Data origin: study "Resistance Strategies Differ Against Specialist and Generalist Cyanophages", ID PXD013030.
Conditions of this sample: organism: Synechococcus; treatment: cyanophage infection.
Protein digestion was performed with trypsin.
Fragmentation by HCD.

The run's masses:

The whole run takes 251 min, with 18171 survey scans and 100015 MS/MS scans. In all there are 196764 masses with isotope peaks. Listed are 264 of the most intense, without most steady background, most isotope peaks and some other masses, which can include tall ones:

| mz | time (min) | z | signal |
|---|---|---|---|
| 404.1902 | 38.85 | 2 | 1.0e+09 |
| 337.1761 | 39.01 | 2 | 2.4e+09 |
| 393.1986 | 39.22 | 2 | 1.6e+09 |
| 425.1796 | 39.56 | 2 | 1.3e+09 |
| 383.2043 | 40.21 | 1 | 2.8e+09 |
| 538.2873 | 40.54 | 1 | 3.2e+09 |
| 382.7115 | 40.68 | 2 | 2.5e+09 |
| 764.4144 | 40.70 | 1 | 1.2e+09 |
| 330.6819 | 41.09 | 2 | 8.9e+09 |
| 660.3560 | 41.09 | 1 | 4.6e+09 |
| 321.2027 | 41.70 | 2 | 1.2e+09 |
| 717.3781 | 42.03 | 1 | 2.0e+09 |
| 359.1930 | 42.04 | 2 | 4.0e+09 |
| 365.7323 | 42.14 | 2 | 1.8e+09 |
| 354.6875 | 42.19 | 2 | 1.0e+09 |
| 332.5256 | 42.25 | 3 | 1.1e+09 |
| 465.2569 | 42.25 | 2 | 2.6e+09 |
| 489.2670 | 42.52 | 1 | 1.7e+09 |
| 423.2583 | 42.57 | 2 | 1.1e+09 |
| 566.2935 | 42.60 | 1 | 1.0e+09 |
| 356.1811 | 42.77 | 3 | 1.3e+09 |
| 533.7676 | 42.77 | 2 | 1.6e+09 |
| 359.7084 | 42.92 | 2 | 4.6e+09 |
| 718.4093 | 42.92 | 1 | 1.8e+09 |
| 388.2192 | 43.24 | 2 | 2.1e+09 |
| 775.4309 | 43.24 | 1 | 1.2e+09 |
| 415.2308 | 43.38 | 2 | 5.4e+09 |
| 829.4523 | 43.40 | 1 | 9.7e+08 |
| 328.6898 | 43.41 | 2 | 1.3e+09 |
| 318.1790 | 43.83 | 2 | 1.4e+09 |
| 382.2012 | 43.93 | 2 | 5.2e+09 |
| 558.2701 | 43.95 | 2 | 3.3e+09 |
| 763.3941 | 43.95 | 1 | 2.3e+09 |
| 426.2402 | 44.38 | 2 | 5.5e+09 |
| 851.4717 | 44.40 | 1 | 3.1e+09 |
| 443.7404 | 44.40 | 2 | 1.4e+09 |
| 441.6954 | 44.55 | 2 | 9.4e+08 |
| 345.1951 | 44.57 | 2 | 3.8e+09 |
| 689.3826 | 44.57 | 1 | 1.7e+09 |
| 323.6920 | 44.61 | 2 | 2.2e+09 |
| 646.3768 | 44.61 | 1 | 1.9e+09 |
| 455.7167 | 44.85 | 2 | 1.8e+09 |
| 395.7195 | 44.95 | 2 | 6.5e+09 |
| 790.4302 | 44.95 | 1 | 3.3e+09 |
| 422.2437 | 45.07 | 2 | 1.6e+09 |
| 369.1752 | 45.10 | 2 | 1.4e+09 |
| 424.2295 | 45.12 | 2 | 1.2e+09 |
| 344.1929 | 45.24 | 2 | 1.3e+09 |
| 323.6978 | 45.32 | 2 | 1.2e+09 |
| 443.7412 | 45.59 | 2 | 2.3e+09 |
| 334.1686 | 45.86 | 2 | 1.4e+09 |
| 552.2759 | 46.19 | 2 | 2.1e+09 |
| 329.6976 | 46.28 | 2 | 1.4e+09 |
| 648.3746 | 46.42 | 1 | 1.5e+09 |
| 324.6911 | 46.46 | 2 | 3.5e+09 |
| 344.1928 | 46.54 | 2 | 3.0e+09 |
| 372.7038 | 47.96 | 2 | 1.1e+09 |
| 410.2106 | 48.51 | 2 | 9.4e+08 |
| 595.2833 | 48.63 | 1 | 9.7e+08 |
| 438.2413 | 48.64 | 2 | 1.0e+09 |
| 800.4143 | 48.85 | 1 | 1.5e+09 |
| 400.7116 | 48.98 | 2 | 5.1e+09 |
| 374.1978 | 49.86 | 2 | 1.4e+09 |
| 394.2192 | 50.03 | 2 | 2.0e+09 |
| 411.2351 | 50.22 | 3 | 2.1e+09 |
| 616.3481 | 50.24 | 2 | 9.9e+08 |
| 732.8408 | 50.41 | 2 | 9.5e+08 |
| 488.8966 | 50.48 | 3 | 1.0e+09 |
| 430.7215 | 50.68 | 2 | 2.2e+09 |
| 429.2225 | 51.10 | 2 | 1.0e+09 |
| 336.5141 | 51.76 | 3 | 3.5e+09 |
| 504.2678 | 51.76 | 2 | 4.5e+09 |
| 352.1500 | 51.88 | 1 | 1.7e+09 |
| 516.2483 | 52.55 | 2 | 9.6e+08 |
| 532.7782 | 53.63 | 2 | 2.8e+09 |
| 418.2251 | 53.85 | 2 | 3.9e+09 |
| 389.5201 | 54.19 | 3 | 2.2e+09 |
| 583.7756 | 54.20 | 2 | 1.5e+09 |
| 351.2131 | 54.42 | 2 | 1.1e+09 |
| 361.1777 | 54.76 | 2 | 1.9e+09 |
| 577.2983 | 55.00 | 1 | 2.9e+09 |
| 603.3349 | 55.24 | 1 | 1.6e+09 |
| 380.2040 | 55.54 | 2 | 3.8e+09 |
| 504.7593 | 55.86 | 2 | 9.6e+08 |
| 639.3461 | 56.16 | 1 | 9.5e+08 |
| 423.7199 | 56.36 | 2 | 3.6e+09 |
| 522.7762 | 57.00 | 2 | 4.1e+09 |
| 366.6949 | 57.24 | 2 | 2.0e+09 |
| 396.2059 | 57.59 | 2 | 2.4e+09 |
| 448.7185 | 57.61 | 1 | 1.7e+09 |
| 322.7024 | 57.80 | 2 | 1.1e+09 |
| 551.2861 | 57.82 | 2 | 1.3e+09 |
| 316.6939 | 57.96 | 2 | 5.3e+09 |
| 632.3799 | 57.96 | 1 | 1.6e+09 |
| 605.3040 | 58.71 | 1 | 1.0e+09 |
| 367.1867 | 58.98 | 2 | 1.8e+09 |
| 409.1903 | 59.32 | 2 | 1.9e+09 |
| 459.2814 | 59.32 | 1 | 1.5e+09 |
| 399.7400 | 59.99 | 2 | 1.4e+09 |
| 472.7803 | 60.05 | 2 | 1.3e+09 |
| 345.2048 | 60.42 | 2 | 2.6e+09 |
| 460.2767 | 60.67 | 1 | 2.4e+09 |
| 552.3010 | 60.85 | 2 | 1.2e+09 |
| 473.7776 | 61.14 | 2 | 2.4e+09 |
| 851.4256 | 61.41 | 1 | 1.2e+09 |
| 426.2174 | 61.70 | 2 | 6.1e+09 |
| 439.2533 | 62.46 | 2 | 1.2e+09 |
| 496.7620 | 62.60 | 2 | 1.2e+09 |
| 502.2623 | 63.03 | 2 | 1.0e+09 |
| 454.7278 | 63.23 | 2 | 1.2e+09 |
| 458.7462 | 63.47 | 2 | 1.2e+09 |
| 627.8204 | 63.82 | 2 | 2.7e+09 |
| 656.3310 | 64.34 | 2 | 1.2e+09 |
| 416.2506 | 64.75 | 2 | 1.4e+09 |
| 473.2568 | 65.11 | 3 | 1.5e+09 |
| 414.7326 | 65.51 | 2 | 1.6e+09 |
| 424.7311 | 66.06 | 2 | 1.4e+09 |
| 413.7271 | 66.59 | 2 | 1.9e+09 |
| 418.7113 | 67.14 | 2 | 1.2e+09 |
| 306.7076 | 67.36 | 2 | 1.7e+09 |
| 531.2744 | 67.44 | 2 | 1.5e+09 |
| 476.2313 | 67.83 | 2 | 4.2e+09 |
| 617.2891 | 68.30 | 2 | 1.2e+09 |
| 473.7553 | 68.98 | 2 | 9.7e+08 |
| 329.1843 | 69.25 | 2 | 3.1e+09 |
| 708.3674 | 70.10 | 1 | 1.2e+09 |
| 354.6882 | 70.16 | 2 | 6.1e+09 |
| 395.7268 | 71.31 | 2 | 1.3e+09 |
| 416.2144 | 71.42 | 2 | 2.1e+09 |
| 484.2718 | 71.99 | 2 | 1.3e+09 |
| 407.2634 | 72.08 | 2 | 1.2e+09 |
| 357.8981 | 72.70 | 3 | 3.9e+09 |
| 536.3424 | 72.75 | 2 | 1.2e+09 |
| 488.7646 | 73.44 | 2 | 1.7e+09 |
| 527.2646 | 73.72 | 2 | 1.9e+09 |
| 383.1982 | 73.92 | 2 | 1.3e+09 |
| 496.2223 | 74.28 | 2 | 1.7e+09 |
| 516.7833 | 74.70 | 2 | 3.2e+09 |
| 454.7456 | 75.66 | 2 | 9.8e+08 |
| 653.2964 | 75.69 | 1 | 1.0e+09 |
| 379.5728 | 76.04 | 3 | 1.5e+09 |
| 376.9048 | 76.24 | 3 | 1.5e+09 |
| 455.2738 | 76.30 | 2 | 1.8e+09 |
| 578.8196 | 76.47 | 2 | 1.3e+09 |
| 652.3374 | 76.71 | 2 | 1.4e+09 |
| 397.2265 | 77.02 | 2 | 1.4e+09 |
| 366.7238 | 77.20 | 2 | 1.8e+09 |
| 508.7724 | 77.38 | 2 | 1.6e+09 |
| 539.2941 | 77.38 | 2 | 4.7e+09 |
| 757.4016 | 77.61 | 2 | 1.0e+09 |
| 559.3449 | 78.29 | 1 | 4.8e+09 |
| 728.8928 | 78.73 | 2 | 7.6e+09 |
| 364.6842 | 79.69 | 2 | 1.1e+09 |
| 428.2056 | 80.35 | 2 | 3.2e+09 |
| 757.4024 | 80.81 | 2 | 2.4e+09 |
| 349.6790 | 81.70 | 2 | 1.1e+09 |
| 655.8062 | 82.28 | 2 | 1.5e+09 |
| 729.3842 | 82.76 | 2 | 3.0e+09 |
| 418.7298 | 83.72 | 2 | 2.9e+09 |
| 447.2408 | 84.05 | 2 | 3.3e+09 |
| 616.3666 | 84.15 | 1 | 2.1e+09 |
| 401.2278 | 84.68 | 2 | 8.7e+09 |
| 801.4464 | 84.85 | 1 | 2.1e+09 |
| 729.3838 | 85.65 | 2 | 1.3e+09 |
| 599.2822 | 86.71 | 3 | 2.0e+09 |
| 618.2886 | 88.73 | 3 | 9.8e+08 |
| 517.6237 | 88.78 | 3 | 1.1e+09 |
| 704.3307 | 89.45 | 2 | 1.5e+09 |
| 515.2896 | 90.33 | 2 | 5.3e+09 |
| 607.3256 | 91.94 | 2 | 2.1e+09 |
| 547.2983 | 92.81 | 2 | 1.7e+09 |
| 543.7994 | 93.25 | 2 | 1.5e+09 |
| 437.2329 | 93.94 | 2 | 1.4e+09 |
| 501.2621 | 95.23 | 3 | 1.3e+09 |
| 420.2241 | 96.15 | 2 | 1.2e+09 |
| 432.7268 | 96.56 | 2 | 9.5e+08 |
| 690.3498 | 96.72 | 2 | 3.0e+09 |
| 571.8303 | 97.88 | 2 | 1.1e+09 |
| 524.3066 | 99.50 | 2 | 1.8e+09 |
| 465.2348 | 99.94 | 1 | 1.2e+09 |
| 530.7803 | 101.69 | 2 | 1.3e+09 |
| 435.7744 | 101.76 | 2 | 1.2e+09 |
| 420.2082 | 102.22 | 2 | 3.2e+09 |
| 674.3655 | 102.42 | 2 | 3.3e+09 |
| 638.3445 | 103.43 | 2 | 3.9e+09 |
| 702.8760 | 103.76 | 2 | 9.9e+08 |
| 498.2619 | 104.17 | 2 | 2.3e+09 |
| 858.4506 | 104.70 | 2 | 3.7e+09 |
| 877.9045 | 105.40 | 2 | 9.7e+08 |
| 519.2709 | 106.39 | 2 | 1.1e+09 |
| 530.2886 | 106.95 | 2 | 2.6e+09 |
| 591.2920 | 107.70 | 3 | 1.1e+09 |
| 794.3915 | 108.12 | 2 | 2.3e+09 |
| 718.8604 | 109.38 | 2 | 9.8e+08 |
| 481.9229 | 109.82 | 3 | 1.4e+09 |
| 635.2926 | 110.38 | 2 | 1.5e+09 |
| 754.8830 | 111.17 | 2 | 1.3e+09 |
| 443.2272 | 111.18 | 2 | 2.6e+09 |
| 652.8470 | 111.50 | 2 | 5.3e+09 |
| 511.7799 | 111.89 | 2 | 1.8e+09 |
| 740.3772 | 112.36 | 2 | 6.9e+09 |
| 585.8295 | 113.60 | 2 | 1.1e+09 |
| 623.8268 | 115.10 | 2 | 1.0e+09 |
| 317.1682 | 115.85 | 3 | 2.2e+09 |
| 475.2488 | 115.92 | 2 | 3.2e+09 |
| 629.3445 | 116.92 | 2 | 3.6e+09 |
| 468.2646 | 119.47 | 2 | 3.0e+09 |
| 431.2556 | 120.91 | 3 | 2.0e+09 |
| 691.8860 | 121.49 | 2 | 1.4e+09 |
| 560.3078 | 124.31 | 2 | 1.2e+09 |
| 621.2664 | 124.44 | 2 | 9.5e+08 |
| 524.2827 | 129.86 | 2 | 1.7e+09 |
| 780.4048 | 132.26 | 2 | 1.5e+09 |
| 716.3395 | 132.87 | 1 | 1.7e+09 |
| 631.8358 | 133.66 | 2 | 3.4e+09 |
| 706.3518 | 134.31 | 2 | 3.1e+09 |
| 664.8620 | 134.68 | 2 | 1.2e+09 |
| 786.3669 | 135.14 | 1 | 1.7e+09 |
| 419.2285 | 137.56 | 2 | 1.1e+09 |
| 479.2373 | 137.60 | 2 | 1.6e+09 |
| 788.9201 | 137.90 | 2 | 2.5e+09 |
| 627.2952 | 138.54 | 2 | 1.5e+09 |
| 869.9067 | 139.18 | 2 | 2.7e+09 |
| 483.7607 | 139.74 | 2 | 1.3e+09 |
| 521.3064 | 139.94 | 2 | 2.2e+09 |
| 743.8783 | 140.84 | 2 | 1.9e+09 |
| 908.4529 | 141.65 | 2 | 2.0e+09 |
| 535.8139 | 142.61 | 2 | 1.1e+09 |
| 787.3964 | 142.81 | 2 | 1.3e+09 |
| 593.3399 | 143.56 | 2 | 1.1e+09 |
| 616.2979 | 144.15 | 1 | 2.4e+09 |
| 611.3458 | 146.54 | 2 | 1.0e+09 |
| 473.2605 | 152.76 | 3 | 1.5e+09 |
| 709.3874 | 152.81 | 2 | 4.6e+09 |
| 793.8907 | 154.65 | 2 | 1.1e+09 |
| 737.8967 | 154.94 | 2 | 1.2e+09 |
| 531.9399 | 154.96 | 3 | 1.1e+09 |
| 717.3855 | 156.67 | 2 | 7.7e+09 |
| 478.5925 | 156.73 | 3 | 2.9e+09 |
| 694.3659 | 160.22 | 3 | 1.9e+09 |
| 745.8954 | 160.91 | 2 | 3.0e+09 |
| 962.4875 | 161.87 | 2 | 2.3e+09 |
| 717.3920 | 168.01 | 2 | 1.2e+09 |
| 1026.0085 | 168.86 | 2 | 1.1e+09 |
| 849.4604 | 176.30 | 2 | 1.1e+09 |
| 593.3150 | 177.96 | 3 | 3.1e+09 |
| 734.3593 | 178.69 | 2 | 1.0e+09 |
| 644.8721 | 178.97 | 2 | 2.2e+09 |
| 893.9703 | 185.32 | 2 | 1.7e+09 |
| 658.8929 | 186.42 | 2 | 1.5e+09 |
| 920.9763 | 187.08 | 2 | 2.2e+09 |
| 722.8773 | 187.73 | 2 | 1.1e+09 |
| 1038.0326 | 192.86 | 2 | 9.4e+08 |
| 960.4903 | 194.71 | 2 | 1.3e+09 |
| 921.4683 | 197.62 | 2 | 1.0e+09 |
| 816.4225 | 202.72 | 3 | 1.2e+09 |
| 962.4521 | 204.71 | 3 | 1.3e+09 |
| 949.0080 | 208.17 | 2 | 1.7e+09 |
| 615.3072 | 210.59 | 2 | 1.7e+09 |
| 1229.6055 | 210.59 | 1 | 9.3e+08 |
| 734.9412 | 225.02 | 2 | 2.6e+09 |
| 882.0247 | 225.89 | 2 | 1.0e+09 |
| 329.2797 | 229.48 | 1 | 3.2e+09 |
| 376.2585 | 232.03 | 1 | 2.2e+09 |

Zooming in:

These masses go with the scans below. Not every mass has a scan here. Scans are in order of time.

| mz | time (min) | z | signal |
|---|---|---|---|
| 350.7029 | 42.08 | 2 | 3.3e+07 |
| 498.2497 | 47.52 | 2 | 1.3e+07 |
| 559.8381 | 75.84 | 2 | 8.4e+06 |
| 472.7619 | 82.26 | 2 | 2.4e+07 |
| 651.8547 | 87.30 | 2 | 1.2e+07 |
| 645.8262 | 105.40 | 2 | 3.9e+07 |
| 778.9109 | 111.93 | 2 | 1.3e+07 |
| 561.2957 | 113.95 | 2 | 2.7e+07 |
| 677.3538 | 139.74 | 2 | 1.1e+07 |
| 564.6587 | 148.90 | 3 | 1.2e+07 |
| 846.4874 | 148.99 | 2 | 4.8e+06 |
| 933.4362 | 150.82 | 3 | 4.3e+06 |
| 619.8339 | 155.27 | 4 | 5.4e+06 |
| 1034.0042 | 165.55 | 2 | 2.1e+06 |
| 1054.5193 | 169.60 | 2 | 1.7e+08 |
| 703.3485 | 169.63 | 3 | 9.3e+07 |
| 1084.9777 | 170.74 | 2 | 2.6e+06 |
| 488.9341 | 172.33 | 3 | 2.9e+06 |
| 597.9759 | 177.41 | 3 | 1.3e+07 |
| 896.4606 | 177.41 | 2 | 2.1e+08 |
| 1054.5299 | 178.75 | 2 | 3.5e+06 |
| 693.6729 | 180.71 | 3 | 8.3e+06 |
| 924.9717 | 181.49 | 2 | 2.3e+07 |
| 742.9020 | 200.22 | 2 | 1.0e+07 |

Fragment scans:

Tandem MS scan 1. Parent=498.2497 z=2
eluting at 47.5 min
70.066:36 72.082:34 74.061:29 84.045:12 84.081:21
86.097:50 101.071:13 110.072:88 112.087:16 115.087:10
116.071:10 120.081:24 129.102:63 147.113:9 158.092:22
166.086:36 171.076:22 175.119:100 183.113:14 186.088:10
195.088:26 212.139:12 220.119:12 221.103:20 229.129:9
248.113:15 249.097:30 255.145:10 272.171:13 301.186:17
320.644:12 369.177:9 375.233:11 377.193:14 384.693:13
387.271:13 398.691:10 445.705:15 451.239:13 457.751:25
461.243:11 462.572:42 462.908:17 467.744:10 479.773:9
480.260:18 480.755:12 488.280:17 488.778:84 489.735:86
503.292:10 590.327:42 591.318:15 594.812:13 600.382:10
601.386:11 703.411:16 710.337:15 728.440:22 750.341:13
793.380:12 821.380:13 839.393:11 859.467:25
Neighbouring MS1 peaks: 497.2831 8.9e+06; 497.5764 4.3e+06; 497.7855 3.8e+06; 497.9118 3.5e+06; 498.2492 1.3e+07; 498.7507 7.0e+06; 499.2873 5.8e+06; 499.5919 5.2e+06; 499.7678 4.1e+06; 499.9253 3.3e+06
Call: REETSFAR [99%]
Peak assignments:
175.119 → y1+
480.260 → y4+
710.337 → y6+
839.393 → y7+
750.341 → b6+
821.380 → b7+
158.092 → y1-NH3+
229.129 → y2-NH3+
793.380 → a7+
489.735 → p-NH3++
74.061 → Imm-T
84.045 → Imm-E-H2O
112.087 → Imm-R-NH3
120.081 → Imm-F

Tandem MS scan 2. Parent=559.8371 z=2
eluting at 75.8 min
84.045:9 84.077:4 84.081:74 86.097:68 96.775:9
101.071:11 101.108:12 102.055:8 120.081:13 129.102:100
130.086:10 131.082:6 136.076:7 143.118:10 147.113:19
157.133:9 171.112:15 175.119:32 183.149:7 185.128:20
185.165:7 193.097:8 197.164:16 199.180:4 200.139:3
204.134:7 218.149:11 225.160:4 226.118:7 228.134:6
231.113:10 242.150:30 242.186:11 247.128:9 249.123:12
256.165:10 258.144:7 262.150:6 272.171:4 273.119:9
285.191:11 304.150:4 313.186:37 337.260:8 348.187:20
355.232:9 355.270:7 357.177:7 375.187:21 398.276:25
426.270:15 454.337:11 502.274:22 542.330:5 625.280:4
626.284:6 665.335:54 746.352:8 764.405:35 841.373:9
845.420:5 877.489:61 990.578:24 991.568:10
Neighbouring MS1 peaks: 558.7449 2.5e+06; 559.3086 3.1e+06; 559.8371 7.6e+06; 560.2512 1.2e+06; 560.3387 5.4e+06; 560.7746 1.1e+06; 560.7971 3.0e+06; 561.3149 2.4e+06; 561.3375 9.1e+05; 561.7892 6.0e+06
Call: KLLVYGAQAR [99%]
Peak assignments:
175.119 → y1+
502.274 → y5+
665.335 → y6+
764.405 → y7+
877.489 → y8+
990.578 → y9+
242.186 → b2+
355.270 → b3+
454.337 → b4+
225.160 → b2-NH3+
337.260 → b3-H2O+
101.108 → a1+
84.045 → Imm-Q-NH3
84.081 → Imm-K-NH3
86.097 → Imm-L/I
101.071 → Imm-Q
136.076 → Imm-Y

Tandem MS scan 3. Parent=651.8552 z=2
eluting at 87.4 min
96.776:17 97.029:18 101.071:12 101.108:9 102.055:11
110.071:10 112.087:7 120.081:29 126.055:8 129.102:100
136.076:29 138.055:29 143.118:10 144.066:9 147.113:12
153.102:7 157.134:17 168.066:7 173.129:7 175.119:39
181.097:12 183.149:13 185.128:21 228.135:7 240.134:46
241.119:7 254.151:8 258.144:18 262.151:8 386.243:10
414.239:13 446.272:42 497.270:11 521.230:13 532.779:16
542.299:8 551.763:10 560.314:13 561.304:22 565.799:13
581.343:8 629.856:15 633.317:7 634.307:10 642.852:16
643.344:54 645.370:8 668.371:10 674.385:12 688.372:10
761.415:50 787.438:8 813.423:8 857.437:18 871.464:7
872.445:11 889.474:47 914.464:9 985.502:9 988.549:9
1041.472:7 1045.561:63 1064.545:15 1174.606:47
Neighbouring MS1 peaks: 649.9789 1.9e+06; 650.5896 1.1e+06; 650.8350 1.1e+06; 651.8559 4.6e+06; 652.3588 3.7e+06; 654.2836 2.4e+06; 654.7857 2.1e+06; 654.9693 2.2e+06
Call: KEGVQSIDALSR [99%]
Peak assignments:
175.119 → y1+
262.151 → y2+
446.272 → y4+
561.304 → y5+
674.385 → y6+
761.415 → y7+
889.474 → y8+
988.549 → y9+
1045.561 → y10+
1174.606 → y11+
258.144 → b2+
414.239 → b4+
542.299 → b5+
857.437 → b8+
871.464 → y8-H2O+
872.445 → y8-NH3+
240.134 → b2-H2O+
241.119 → b2-NH3+
101.108 → a1+
386.243 → a4+
642.852 → p-H2O++
643.344 → p-NH3++
157.134 → internal AL-CO
185.128 → internal AL
228.135 → internal VQ
101.071 → Imm-Q
102.055 → Imm-E
112.087 → Imm-R-NH3

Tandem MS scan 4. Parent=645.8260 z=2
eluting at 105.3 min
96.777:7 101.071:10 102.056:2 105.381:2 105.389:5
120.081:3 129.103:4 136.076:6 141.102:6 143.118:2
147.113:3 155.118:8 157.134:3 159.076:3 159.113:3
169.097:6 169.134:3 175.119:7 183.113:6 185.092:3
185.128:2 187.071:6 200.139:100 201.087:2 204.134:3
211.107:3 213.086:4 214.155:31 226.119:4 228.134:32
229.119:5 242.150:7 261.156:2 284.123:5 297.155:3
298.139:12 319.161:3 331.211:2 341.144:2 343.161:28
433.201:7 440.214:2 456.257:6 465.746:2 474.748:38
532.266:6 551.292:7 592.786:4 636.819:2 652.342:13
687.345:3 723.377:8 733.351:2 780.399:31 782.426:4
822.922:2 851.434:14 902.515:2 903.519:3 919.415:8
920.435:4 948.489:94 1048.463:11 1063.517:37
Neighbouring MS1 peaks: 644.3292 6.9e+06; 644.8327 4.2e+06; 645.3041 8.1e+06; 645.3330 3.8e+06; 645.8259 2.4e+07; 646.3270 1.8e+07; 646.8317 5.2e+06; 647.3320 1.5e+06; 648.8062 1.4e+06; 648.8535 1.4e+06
Call: (+57.02)-GLDPAGATGYGVR [65%]
Peak assignments:
175.119 → y1+
331.211 → y3+
551.292 → y5+
652.342 → y6+
723.377 → y7+
780.399 → y8+
851.434 → y9+
948.489 → y10+
474.748 → y10++
1063.517 → y11+
532.266 → y11++
228.134 → b2+
343.161 → b3+
440.214 → b4+
465.746 → y10-H2O++
200.139 → a2+
636.819 → p-H2O++
141.102 → internal PA-CO
159.076 → internal TG
169.097 → internal PA
185.092 → internal DP-CO
213.086 → internal DP
226.119 → internal PAG
229.119 → internal LD
284.123 → internal DPA
297.155 → internal PAGA
341.144 → internal DPAG
136.076 → Imm-Y

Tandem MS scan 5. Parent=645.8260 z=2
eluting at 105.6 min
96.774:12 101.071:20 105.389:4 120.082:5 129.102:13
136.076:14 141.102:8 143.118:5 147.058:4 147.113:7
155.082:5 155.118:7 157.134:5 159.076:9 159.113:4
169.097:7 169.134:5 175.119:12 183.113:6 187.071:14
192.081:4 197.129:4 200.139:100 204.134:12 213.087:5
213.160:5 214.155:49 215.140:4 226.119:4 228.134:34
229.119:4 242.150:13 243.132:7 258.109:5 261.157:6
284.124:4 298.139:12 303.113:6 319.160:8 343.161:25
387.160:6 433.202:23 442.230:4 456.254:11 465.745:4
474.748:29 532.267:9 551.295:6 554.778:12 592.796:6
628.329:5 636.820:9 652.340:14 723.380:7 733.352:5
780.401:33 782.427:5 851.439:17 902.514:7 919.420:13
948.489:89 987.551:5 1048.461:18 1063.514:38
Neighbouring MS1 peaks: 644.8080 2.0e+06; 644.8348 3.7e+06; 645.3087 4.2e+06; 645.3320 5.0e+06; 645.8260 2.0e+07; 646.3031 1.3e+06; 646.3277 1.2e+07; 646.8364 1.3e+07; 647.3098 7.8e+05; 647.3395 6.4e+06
Call: (+57.02)-GLDPAGATGYGVR [65%]
Peak assignments:
175.119 → y1+
551.295 → y5+
652.340 → y6+
723.380 → y7+
780.401 → y8+
851.439 → y9+
948.489 → y10+
474.748 → y10++
1063.514 → y11+
532.267 → y11++
228.134 → b2+
343.161 → b3+
465.745 → y10-H2O++
200.139 → a2+
636.820 → p-H2O++
141.102 → internal PA-CO
159.076 → internal TG
169.097 → internal PA
213.087 → internal DP
226.119 → internal PAG
229.119 → internal LD
284.124 → internal DPA
136.076 → Imm-Y

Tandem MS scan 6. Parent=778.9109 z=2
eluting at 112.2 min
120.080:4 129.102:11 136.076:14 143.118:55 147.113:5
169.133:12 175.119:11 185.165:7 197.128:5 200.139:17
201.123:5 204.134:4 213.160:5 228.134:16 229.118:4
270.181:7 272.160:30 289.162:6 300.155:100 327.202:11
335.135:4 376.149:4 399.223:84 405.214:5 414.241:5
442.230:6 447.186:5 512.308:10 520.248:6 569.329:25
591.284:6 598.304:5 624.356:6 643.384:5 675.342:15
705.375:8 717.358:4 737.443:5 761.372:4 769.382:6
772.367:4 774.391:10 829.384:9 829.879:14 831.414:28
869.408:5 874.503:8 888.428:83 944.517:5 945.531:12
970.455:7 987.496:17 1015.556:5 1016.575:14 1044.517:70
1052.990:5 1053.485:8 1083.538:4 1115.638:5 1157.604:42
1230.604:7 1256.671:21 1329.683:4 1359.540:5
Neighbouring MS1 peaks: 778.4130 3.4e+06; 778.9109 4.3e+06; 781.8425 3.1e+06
Call: (+57.02)-AVVFITGVDEHGQK [30%]
Peak assignments:
147.113 → y1+
869.408 → y8+
970.455 → y9+
1083.538 → y10+
1230.604 → y11+
1329.683 → y12+
228.134 → b2+
327.202 → b3+
129.102 → y1-H2O+
200.139 → a2+
120.080 → Imm-F

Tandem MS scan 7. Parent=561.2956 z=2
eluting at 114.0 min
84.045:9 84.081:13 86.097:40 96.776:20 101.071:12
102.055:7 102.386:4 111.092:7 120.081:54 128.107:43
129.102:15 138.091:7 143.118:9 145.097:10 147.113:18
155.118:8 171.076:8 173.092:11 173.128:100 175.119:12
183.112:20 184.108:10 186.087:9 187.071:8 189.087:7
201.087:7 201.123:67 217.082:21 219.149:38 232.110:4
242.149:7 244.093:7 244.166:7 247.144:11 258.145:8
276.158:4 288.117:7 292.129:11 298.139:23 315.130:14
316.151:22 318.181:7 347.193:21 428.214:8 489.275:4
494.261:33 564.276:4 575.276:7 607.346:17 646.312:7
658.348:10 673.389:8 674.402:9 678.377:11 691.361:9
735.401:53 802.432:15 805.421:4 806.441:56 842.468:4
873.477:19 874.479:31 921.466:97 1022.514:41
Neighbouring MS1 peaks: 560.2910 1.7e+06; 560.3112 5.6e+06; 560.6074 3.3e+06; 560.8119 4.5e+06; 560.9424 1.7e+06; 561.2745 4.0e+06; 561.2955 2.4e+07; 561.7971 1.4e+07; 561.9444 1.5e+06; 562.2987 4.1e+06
Call: VTDAGALFAEK [99%]
Peak assignments:
147.113 → y1+
276.158 → y2+
347.193 → y3+
494.261 → y4+
607.346 → y5+
678.377 → y6+
735.401 → y7+
806.441 → y8+
921.466 → y9+
1022.514 → y10+
201.123 → b2+
316.151 → b3+
129.102 → y1-H2O+
258.145 → y2-H2O+
183.112 → b2-H2O+
298.139 → b3-H2O+
173.128 → a2+
173.092 → internal AE-CO
187.071 → internal DA
189.087 → internal TD-CO
201.087 → internal AE
217.082 → internal TD
242.149 → internal GAL
244.093 → internal DAG
288.117 → internal TDA
315.130 → internal DAGA
84.045 → Imm-E-H2O
84.081 → Imm-K-NH3
86.097 → Imm-L/I
102.055 → Imm-E
120.081 → Imm-F

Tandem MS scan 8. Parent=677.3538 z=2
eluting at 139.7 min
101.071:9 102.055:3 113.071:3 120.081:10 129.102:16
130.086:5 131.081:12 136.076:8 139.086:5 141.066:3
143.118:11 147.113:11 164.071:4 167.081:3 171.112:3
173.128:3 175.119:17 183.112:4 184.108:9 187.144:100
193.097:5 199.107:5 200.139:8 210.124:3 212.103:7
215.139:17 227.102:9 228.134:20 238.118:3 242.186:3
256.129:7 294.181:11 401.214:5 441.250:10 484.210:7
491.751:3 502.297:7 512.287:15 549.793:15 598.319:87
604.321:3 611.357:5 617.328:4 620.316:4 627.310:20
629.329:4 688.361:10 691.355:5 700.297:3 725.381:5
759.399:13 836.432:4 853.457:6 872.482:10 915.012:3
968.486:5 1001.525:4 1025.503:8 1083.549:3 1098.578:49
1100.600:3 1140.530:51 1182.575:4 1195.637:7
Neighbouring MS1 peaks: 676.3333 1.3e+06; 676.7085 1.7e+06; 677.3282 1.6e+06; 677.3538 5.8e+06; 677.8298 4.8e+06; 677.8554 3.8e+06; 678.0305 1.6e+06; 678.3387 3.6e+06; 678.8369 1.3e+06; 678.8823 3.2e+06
Call: (+57.02)-TPPELAADIVDR [85%]
Peak assignments:
175.119 → y1+
502.297 → y4+
617.328 → y5+
688.361 → y6+
759.399 → y7+
872.482 → y8+
1001.525 → y9+
1098.578 → y10+
549.793 → y10++
1195.637 → y11+
598.319 → y11++
256.129 → b2+
238.118 → b2-H2O+
131.081 → a1+
228.134 → a2+
102.055 → Imm-E

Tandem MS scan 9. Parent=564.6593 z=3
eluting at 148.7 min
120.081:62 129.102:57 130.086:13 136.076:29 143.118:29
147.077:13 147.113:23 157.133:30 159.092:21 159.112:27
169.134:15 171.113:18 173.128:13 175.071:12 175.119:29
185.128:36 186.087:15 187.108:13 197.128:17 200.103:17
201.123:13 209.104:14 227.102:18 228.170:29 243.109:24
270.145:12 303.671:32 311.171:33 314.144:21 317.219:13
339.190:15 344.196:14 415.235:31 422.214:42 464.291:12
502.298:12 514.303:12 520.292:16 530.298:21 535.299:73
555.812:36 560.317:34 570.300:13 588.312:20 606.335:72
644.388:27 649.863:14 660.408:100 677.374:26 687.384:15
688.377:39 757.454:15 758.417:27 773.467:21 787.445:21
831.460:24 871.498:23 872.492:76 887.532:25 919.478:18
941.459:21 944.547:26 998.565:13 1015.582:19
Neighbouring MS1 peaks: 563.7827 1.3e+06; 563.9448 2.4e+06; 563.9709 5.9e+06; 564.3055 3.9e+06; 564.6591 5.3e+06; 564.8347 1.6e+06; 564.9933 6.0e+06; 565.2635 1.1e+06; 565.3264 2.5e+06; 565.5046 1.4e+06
Call: HAAAAIAAQNIPVFAVK [99%]
Peak assignments:
147.113 → y1+
317.219 → y3+
159.112 → y3++
464.291 → y4+
660.408 → y6+
887.532 → y8+
209.104 → b2+
422.214 → b5+
535.299 → b6+
606.335 → b7+
303.671 → b7++
677.374 → b8+
339.190 → b8++
919.478 → b10+
688.377 → b14++
129.102 → y1-H2O+
130.086 → y1-NH3+
228.170 → y2-H2O+
998.565 → y9-NH3+
314.144 → internal AQN
344.196 → internal PVF
415.235 → internal PVFA
514.303 → internal PVFAV
120.081 → Imm-F

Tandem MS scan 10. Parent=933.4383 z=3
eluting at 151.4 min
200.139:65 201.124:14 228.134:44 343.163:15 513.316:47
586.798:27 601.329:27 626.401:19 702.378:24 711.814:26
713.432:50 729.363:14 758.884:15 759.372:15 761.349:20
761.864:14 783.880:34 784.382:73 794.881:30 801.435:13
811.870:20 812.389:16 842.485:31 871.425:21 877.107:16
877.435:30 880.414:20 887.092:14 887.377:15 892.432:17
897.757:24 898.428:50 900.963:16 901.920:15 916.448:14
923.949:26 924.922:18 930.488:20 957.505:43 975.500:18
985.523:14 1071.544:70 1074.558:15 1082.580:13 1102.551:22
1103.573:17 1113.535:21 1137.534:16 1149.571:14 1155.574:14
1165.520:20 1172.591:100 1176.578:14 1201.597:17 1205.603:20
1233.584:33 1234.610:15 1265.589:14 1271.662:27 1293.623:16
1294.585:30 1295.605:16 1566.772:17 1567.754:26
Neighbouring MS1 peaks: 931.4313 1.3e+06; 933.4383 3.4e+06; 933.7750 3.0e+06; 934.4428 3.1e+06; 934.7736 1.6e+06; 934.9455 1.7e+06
Call: not identified

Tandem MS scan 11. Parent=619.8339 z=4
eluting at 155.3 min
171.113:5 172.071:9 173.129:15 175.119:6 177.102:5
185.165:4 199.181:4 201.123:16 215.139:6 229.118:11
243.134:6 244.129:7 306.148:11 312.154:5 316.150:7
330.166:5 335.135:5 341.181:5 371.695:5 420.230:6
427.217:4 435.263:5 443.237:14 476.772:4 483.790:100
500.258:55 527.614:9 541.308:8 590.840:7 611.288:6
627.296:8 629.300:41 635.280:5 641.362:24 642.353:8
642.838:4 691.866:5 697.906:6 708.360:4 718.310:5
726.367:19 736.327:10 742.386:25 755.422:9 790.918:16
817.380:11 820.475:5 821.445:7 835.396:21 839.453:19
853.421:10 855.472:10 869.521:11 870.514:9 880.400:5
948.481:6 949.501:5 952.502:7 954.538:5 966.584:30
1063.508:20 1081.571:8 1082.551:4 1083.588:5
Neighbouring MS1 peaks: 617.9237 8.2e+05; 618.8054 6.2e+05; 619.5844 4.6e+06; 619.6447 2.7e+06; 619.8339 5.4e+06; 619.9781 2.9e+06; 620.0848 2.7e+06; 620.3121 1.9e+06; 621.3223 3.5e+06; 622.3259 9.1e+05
Call: ESGLEHTVIDITVDPPSRPTLAK as its M+1 isotope [90%]
Peak assignments:
869.521 → y8+
435.263 → y8++
966.584 → y9+
483.790 → y9++
541.308 → y10++
590.840 → y11++
641.362 → y12++
697.906 → y13++
755.422 → y14++
853.421 → b8+
201.123 → y2-NH3+
635.280 → b6-H2O+
736.327 → b7-H2O+
835.396 → b8-H2O+
948.481 → b9-H2O+
1063.508 → b10-H2O+
312.154 → internal VDP
316.150 → internal TVD
330.166 → internal DIT

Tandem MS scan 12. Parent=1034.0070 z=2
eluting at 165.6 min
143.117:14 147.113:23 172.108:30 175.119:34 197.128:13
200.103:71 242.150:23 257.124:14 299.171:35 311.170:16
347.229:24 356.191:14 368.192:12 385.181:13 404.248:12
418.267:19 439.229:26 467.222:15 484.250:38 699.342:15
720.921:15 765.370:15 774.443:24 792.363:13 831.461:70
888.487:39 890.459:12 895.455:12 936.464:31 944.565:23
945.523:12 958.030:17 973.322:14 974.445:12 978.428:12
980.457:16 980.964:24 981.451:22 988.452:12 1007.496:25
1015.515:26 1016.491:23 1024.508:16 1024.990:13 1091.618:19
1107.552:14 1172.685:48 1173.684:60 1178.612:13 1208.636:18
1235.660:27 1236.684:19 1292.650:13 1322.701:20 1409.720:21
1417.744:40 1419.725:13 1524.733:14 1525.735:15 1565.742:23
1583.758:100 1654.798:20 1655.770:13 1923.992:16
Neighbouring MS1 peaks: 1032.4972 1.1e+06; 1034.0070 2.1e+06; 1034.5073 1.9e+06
Call: VGQQAP(+15.99)DFTATAVVDQEFK [35%]
Peak assignments:
147.113 → y1+
765.370 → y6+
1107.552 → y10+
1583.758 → y14+
1654.798 → y15+
484.250 → b5+
1565.742 → y14-H2O+
467.222 → b5-NH3+
1024.990 → p-H2O++

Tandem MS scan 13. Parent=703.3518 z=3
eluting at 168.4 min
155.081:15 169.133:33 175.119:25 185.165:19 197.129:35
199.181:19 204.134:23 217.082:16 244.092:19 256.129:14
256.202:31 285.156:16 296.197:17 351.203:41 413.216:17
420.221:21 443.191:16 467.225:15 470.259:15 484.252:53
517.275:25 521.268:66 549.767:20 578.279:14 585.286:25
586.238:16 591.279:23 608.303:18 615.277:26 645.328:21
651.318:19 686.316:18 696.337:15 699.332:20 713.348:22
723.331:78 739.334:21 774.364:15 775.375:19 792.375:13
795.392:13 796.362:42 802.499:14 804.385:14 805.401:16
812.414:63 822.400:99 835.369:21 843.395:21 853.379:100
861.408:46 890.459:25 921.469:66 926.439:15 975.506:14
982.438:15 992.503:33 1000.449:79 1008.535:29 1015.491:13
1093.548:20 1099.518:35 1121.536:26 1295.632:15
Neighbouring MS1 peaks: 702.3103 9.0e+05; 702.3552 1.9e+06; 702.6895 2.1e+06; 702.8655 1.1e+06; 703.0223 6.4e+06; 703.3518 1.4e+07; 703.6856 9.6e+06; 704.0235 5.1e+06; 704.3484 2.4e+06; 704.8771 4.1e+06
Call: unidentified

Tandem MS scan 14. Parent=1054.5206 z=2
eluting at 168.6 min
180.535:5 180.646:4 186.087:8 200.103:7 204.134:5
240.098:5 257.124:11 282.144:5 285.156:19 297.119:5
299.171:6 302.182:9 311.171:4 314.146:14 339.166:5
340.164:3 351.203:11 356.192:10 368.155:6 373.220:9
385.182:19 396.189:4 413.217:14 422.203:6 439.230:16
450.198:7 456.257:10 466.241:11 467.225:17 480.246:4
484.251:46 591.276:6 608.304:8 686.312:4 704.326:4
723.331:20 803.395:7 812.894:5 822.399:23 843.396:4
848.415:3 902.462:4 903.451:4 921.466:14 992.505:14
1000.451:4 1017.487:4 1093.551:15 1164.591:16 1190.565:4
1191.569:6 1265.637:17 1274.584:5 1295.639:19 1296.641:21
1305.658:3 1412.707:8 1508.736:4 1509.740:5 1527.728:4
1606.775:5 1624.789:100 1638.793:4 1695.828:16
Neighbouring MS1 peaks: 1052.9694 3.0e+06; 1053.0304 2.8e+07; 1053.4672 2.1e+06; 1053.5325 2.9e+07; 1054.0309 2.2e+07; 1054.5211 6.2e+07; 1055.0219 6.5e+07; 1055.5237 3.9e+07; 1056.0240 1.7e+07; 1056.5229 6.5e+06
Call: unidentified

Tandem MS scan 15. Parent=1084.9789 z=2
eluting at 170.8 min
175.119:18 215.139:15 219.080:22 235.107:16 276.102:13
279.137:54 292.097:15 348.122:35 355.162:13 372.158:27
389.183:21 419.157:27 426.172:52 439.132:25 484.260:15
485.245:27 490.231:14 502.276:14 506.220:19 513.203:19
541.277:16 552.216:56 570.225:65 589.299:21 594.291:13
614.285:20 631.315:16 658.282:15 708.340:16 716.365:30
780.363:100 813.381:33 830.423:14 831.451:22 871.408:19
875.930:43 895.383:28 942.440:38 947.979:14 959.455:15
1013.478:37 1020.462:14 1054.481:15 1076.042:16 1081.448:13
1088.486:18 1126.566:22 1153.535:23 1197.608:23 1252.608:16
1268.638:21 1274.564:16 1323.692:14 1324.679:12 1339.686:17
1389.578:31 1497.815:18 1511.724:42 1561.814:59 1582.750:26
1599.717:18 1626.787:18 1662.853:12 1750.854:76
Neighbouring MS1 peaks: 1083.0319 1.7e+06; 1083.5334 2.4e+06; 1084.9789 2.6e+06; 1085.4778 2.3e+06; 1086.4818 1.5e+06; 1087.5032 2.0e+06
Call: QM(+15.99)LLEQAEEGEDPIGSM(+31.99)MI [50%] or QM(+15.99)LLEQAEEGEDPIGSMM(+31.99)I [40%]
The site of the modification is ambiguous.
Peak assignments, taking the likeliest candidate:
426.172 → y3+
513.203 → y4+
570.225 → y5+
780.363 → y7+
895.383 → y8+
1081.448 → y10+
276.102 → b2+
389.183 → b3+
502.276 → b4+
631.315 → b5+
830.423 → b7+
959.455 → b8+
1088.486 → b9+
1274.564 → b11+
1389.578 → b12+
1599.717 → b14+
552.216 → y5-H2O+
372.158 → b3-NH3+
484.260 → b4-H2O+
485.245 → b4-NH3+
614.285 → b5-NH3+
813.381 → b7-NH3+
942.440 → b8-NH3+
439.132 → internal GSM(+31.99)M

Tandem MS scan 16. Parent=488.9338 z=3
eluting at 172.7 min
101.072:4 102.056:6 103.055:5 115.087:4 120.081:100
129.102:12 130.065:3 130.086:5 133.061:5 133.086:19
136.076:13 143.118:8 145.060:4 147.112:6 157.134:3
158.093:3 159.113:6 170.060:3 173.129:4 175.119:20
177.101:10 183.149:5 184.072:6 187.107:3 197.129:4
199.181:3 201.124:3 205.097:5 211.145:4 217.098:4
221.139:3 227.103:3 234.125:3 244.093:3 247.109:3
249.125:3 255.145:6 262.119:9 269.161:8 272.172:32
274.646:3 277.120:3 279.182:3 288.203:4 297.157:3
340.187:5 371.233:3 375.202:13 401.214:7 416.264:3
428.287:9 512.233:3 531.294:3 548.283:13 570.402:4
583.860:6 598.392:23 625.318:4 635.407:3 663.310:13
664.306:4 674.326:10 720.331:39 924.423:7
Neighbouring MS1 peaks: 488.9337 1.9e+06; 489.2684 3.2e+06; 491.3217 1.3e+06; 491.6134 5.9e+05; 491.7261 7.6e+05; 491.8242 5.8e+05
Call: KVSILGFGS(+27.99)FEPR [90%]
Peak assignments:
175.119 → y1+
272.172 → y2+
401.214 → y3+
548.283 → y4+
274.646 → y4++
663.310 → y5+
720.331 → y6+
924.423 → y8+
428.287 → b4+
598.392 → b6+
158.093 → y1-NH3+
255.145 → y2-NH3+
211.145 → b2-NH3+
570.402 → a6+
159.113 → internal VS-CO
173.129 → internal SI-CO
177.101 → internal GF-CO
187.107 → internal VS
201.124 → internal SI
205.097 → internal GF
227.103 → internal EP
249.125 → internal FE-CO
262.119 → internal GFG
277.120 → internal FE
375.202 → internal LGFG
102.056 → Imm-E
120.081 → Imm-F

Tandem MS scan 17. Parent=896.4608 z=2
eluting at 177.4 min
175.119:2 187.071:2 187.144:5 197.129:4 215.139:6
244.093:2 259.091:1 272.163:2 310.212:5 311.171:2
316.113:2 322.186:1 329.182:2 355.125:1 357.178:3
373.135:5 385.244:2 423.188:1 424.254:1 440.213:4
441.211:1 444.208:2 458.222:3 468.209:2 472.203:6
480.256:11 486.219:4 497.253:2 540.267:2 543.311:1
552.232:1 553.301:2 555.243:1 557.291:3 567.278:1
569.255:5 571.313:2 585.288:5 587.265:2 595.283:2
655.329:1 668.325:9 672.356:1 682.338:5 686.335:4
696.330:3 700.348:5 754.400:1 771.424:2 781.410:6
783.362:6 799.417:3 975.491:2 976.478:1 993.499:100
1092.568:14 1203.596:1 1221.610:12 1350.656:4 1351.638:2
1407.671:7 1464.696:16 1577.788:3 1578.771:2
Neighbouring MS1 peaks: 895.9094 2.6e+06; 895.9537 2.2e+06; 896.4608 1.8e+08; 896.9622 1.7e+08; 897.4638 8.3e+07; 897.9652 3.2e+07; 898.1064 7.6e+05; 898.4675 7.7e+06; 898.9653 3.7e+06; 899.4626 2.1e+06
Call: LTIGGEEVPLSTDGTFR [99%]
Peak assignments:
175.119 → y1+
322.186 → y2+
480.256 → y4+
595.283 → y5+
696.330 → y6+
783.362 → y7+
993.499 → y9+
497.253 → y9++
1092.568 → y10+
1221.610 → y11+
1350.656 → y12+
1407.671 → y13+
1464.696 → y14+
1577.788 → y15+
215.139 → b2+
385.244 → b4+
571.313 → b6+
700.348 → b7+
799.417 → b8+
440.213 → y8-NH3++
975.491 → y9-H2O+
976.478 → y9-NH3+
1203.596 → y11-H2O+
197.129 → b2-H2O+
310.212 → b3-H2O+
424.254 → b5-H2O+
553.301 → b6-H2O+
682.338 → b7-H2O+
781.410 → b8-H2O+
187.144 → a2+
543.311 → a6+
672.356 → a7+
771.424 → a8+
187.071 → internal GE
244.093 → internal GGE
259.091 → internal EE
272.163 → internal TIG
316.113 → internal GEE
329.182 → internal TIGG
357.178 → internal IGGE
373.135 → internal GGEE

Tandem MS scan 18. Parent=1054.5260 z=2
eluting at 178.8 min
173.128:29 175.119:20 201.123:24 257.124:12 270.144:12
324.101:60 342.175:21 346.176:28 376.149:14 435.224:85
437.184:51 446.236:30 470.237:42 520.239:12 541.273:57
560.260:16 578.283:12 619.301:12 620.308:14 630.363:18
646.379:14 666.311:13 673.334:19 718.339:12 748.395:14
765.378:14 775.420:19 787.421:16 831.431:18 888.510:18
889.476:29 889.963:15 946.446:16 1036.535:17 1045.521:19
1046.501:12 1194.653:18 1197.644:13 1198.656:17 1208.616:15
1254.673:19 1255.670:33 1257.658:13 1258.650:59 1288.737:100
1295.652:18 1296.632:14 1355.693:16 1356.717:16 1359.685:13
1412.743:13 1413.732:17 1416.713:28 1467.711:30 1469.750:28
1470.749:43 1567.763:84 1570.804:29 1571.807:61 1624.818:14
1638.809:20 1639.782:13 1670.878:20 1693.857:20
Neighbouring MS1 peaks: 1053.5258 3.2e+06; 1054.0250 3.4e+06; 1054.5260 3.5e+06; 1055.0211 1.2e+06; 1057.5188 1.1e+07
Call: (+57.02)-VGQQAPDFTATAVVDQEFK [40%]
Peak assignments:
666.311 → y5+
765.378 → y6+
1036.535 → y9+
1208.616 → y11+
1355.693 → y12+
1567.763 → y14+
1638.809 → y15+
342.175 → b3+
470.237 → b4+
541.273 → b5+
620.308 → b6-H2O+
1045.521 → p-H2O++

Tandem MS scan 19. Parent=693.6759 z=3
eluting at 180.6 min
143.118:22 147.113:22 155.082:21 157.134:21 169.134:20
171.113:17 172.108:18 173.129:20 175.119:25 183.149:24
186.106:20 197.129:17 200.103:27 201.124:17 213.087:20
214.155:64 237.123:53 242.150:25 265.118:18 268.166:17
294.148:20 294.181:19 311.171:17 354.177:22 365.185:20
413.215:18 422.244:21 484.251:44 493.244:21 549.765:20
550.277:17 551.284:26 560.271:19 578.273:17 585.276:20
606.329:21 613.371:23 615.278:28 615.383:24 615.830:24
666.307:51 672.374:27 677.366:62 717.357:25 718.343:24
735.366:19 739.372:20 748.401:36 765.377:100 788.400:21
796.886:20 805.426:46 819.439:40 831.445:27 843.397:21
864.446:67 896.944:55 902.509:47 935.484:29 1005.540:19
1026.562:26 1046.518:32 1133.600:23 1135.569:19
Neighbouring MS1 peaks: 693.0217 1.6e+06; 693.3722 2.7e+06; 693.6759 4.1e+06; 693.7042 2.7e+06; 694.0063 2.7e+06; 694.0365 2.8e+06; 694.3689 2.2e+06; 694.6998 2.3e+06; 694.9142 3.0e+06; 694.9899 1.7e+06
Call: VGQQAPDFTAT(+27.99)AVVDQEFK [85%]
Peak assignments:
147.113 → y1+
294.181 → y2+
551.284 → y4+
666.307 → y5+
765.377 → y6+
864.446 → y7+
935.484 → y8+
1135.569 → y10+
413.215 → b4+
484.251 → b5+
843.397 → b8+
1046.518 → y9-H2O+

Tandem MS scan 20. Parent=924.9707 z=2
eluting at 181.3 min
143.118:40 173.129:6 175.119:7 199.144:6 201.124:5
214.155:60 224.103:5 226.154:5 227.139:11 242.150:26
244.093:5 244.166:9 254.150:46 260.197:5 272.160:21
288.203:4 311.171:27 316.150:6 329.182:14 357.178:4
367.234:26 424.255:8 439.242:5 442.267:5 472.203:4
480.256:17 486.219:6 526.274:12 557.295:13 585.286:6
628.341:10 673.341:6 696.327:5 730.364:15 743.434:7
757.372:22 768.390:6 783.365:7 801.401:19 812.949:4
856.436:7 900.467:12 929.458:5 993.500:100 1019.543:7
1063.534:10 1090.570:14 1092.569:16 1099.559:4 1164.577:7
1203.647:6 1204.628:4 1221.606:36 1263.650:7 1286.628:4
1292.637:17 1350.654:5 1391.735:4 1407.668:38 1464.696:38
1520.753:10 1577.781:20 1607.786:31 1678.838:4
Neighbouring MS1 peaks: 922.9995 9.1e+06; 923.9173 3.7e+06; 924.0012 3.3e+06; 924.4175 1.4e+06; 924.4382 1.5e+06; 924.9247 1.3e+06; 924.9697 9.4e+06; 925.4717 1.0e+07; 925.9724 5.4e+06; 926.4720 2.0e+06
Relative to scan 17, the neutral mass is about 57.02 Da heavier. Recurring here: scan 17's y7+, y9+, y10+, y11+, y12+, y13+, y14+ and y15+. Moved by the same mass: scan 17's b2+ to 272.160, b4+ to 442.267, b7+ to 757.372, b8+ to 856.436.
Call: (+57.02)-LTIGGEEVPLSTDGTFR [80%]
Peak assignments:
175.119 → y1+
480.256 → y4+
696.327 → y6+
783.365 → y7+
993.500 → y9+
1092.569 → y10+
1221.606 → y11+
1350.654 → y12+
1407.668 → y13+
1464.696 → y14+
1577.781 → y15+
1678.838 → y16+
272.160 → b2+
442.267 → b4+
757.372 → b7+
856.436 → b8+
254.150 → b2-H2O+
367.234 → b3-H2O+
424.255 → b4-H2O+
143.118 → a1+
244.166 → a2+
173.129 → internal LS-CO
201.124 → internal LS
244.093 → internal GGE
329.182 → internal TIGG
357.178 → internal IGGE

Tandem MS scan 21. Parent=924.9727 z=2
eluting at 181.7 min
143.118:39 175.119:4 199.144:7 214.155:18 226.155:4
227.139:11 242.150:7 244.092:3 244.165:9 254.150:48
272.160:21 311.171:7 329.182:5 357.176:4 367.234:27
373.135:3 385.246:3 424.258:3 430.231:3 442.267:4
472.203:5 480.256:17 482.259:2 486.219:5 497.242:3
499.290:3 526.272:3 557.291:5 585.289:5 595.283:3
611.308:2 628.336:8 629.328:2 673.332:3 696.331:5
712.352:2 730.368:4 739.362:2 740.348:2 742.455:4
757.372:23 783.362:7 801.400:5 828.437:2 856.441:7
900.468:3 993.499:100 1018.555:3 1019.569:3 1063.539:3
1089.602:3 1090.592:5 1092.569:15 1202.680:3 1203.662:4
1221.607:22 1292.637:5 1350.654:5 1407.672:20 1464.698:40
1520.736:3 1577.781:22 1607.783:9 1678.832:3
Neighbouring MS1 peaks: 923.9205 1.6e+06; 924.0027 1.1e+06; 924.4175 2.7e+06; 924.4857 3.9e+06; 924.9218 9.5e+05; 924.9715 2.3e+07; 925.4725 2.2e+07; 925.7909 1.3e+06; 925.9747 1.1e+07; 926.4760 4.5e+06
Against scan 17, this peptide measures about 57.02 Da heavier. Recurring here: that scan's y7+, y9+, y10+, y11+, y12+, y13+, y14+ and y15+. Shifted by that mass: scan 17's b2+ to 272.160, b4+ to 442.267, b6+ to 628.336, b7+ to 757.372, b8+ to 856.441.
Call: (+57.02)-LTIGGEEVPLSTDGTFR [75%]
Peak assignments:
175.119 → y1+
480.256 → y4+
595.283 → y5+
696.331 → y6+
783.362 → y7+
993.499 → y9+
1092.569 → y10+
1221.607 → y11+
611.308 → y11++
1350.654 → y12+
1407.672 → y13+
1464.698 → y14+
1577.781 → y15+
1678.832 → y16+
272.160 → b2+
385.246 → b3+
442.267 → b4+
499.290 → b5+
628.336 → b6+
757.372 → b7+
856.441 → b8+
254.150 → b2-H2O+
367.234 → b3-H2O+
424.258 → b4-H2O+
739.362 → b7-H2O+
143.118 → a1+
244.165 → a2+
244.092 → internal GGE
329.182 → internal TIGG
357.176 → internal IGGE
373.135 → internal GGEE

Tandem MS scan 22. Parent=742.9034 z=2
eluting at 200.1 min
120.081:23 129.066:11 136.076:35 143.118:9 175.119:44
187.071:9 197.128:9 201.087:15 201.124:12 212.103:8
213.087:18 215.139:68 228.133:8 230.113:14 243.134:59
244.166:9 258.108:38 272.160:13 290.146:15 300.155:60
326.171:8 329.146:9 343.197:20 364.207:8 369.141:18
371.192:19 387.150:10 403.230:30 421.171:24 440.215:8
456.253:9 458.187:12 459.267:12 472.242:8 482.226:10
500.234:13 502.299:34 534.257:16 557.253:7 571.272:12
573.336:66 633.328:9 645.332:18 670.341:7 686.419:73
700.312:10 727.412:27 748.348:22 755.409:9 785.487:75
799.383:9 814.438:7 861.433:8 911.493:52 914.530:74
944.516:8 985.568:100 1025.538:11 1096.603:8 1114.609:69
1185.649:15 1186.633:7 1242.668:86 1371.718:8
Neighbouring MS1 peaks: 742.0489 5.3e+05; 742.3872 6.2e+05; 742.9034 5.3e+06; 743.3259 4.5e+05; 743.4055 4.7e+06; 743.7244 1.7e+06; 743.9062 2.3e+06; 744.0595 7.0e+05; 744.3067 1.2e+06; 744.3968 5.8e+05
Call: LEGAEAEVLAVIDR [99%]
Peak assignments:
175.119 → y1+
290.146 → y2+
403.230 → y3+
502.299 → y4+
573.336 → y5+
686.419 → y6+
785.487 → y7+
914.530 → y8+
985.568 → y9+
1114.609 → y10+
1185.649 → y11+
1242.668 → y12+
1371.718 → y13+
243.134 → b2+
300.155 → b3+
371.192 → b4+
500.234 → b5+
571.272 → b6+
700.312 → b7+
799.383 → b8+
1096.603 → y10-H2O+
482.226 → b5-H2O+
215.139 → a2+
272.160 → a3+
343.197 → a4+
472.242 → a5+
129.066 → internal GA
187.071 → internal EG
201.087 → internal AE
258.108 → internal EGA
329.146 → internal GAEA
387.150 → internal EGAE

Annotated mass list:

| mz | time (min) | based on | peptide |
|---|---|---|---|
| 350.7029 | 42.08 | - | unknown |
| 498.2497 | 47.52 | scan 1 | REETSFAR |
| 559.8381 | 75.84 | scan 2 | KLLVYGAQAR |
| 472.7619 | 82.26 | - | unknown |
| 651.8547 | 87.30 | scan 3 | KEGVQSIDALSR |
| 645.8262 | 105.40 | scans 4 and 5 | (+57.02)-GLDPAGATGYGVR (uncertain) |
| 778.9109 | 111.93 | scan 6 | (+57.02)-AVVFITGVDEHGQK (only a guess) |
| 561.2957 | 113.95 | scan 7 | VTDAGALFAEK |
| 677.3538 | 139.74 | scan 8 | (+57.02)-TPPELAADIVDR |
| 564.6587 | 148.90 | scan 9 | HAAAAIAAQNIPVFAVK |
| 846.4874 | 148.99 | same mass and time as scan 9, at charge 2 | HAAAAIAAQNIPVFAVK |
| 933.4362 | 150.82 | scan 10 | unknown |
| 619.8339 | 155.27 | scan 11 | ESGLEHTVIDITVDPPSRPTLAK as its M+1 isotope |
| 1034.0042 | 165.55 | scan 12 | VGQQAP(+15.99)DFTATAVVDQEFK (only a guess) |
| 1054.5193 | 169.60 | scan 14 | unknown |
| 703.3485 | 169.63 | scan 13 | unknown |
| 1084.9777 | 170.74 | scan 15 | QM(+15.99)LLEQAEEGEDPIGSM(+31.99)MI (site uncertain) |
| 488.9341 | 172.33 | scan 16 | KVSILGFGS(+27.99)FEPR |
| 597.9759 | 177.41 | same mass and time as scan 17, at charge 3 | LTIGGEEVPLSTDGTFR |
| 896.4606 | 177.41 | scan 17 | LTIGGEEVPLSTDGTFR |
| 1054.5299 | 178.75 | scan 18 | (+57.02)-VGQQAPDFTATAVVDQEFK (only a guess) |
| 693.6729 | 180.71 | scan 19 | VGQQAPDFTAT(+27.99)AVVDQEFK |
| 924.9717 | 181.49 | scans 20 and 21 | (+57.02)-LTIGGEEVPLSTDGTFR (uncertain) |
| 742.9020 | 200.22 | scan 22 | LEGAEAEVLAVIDR |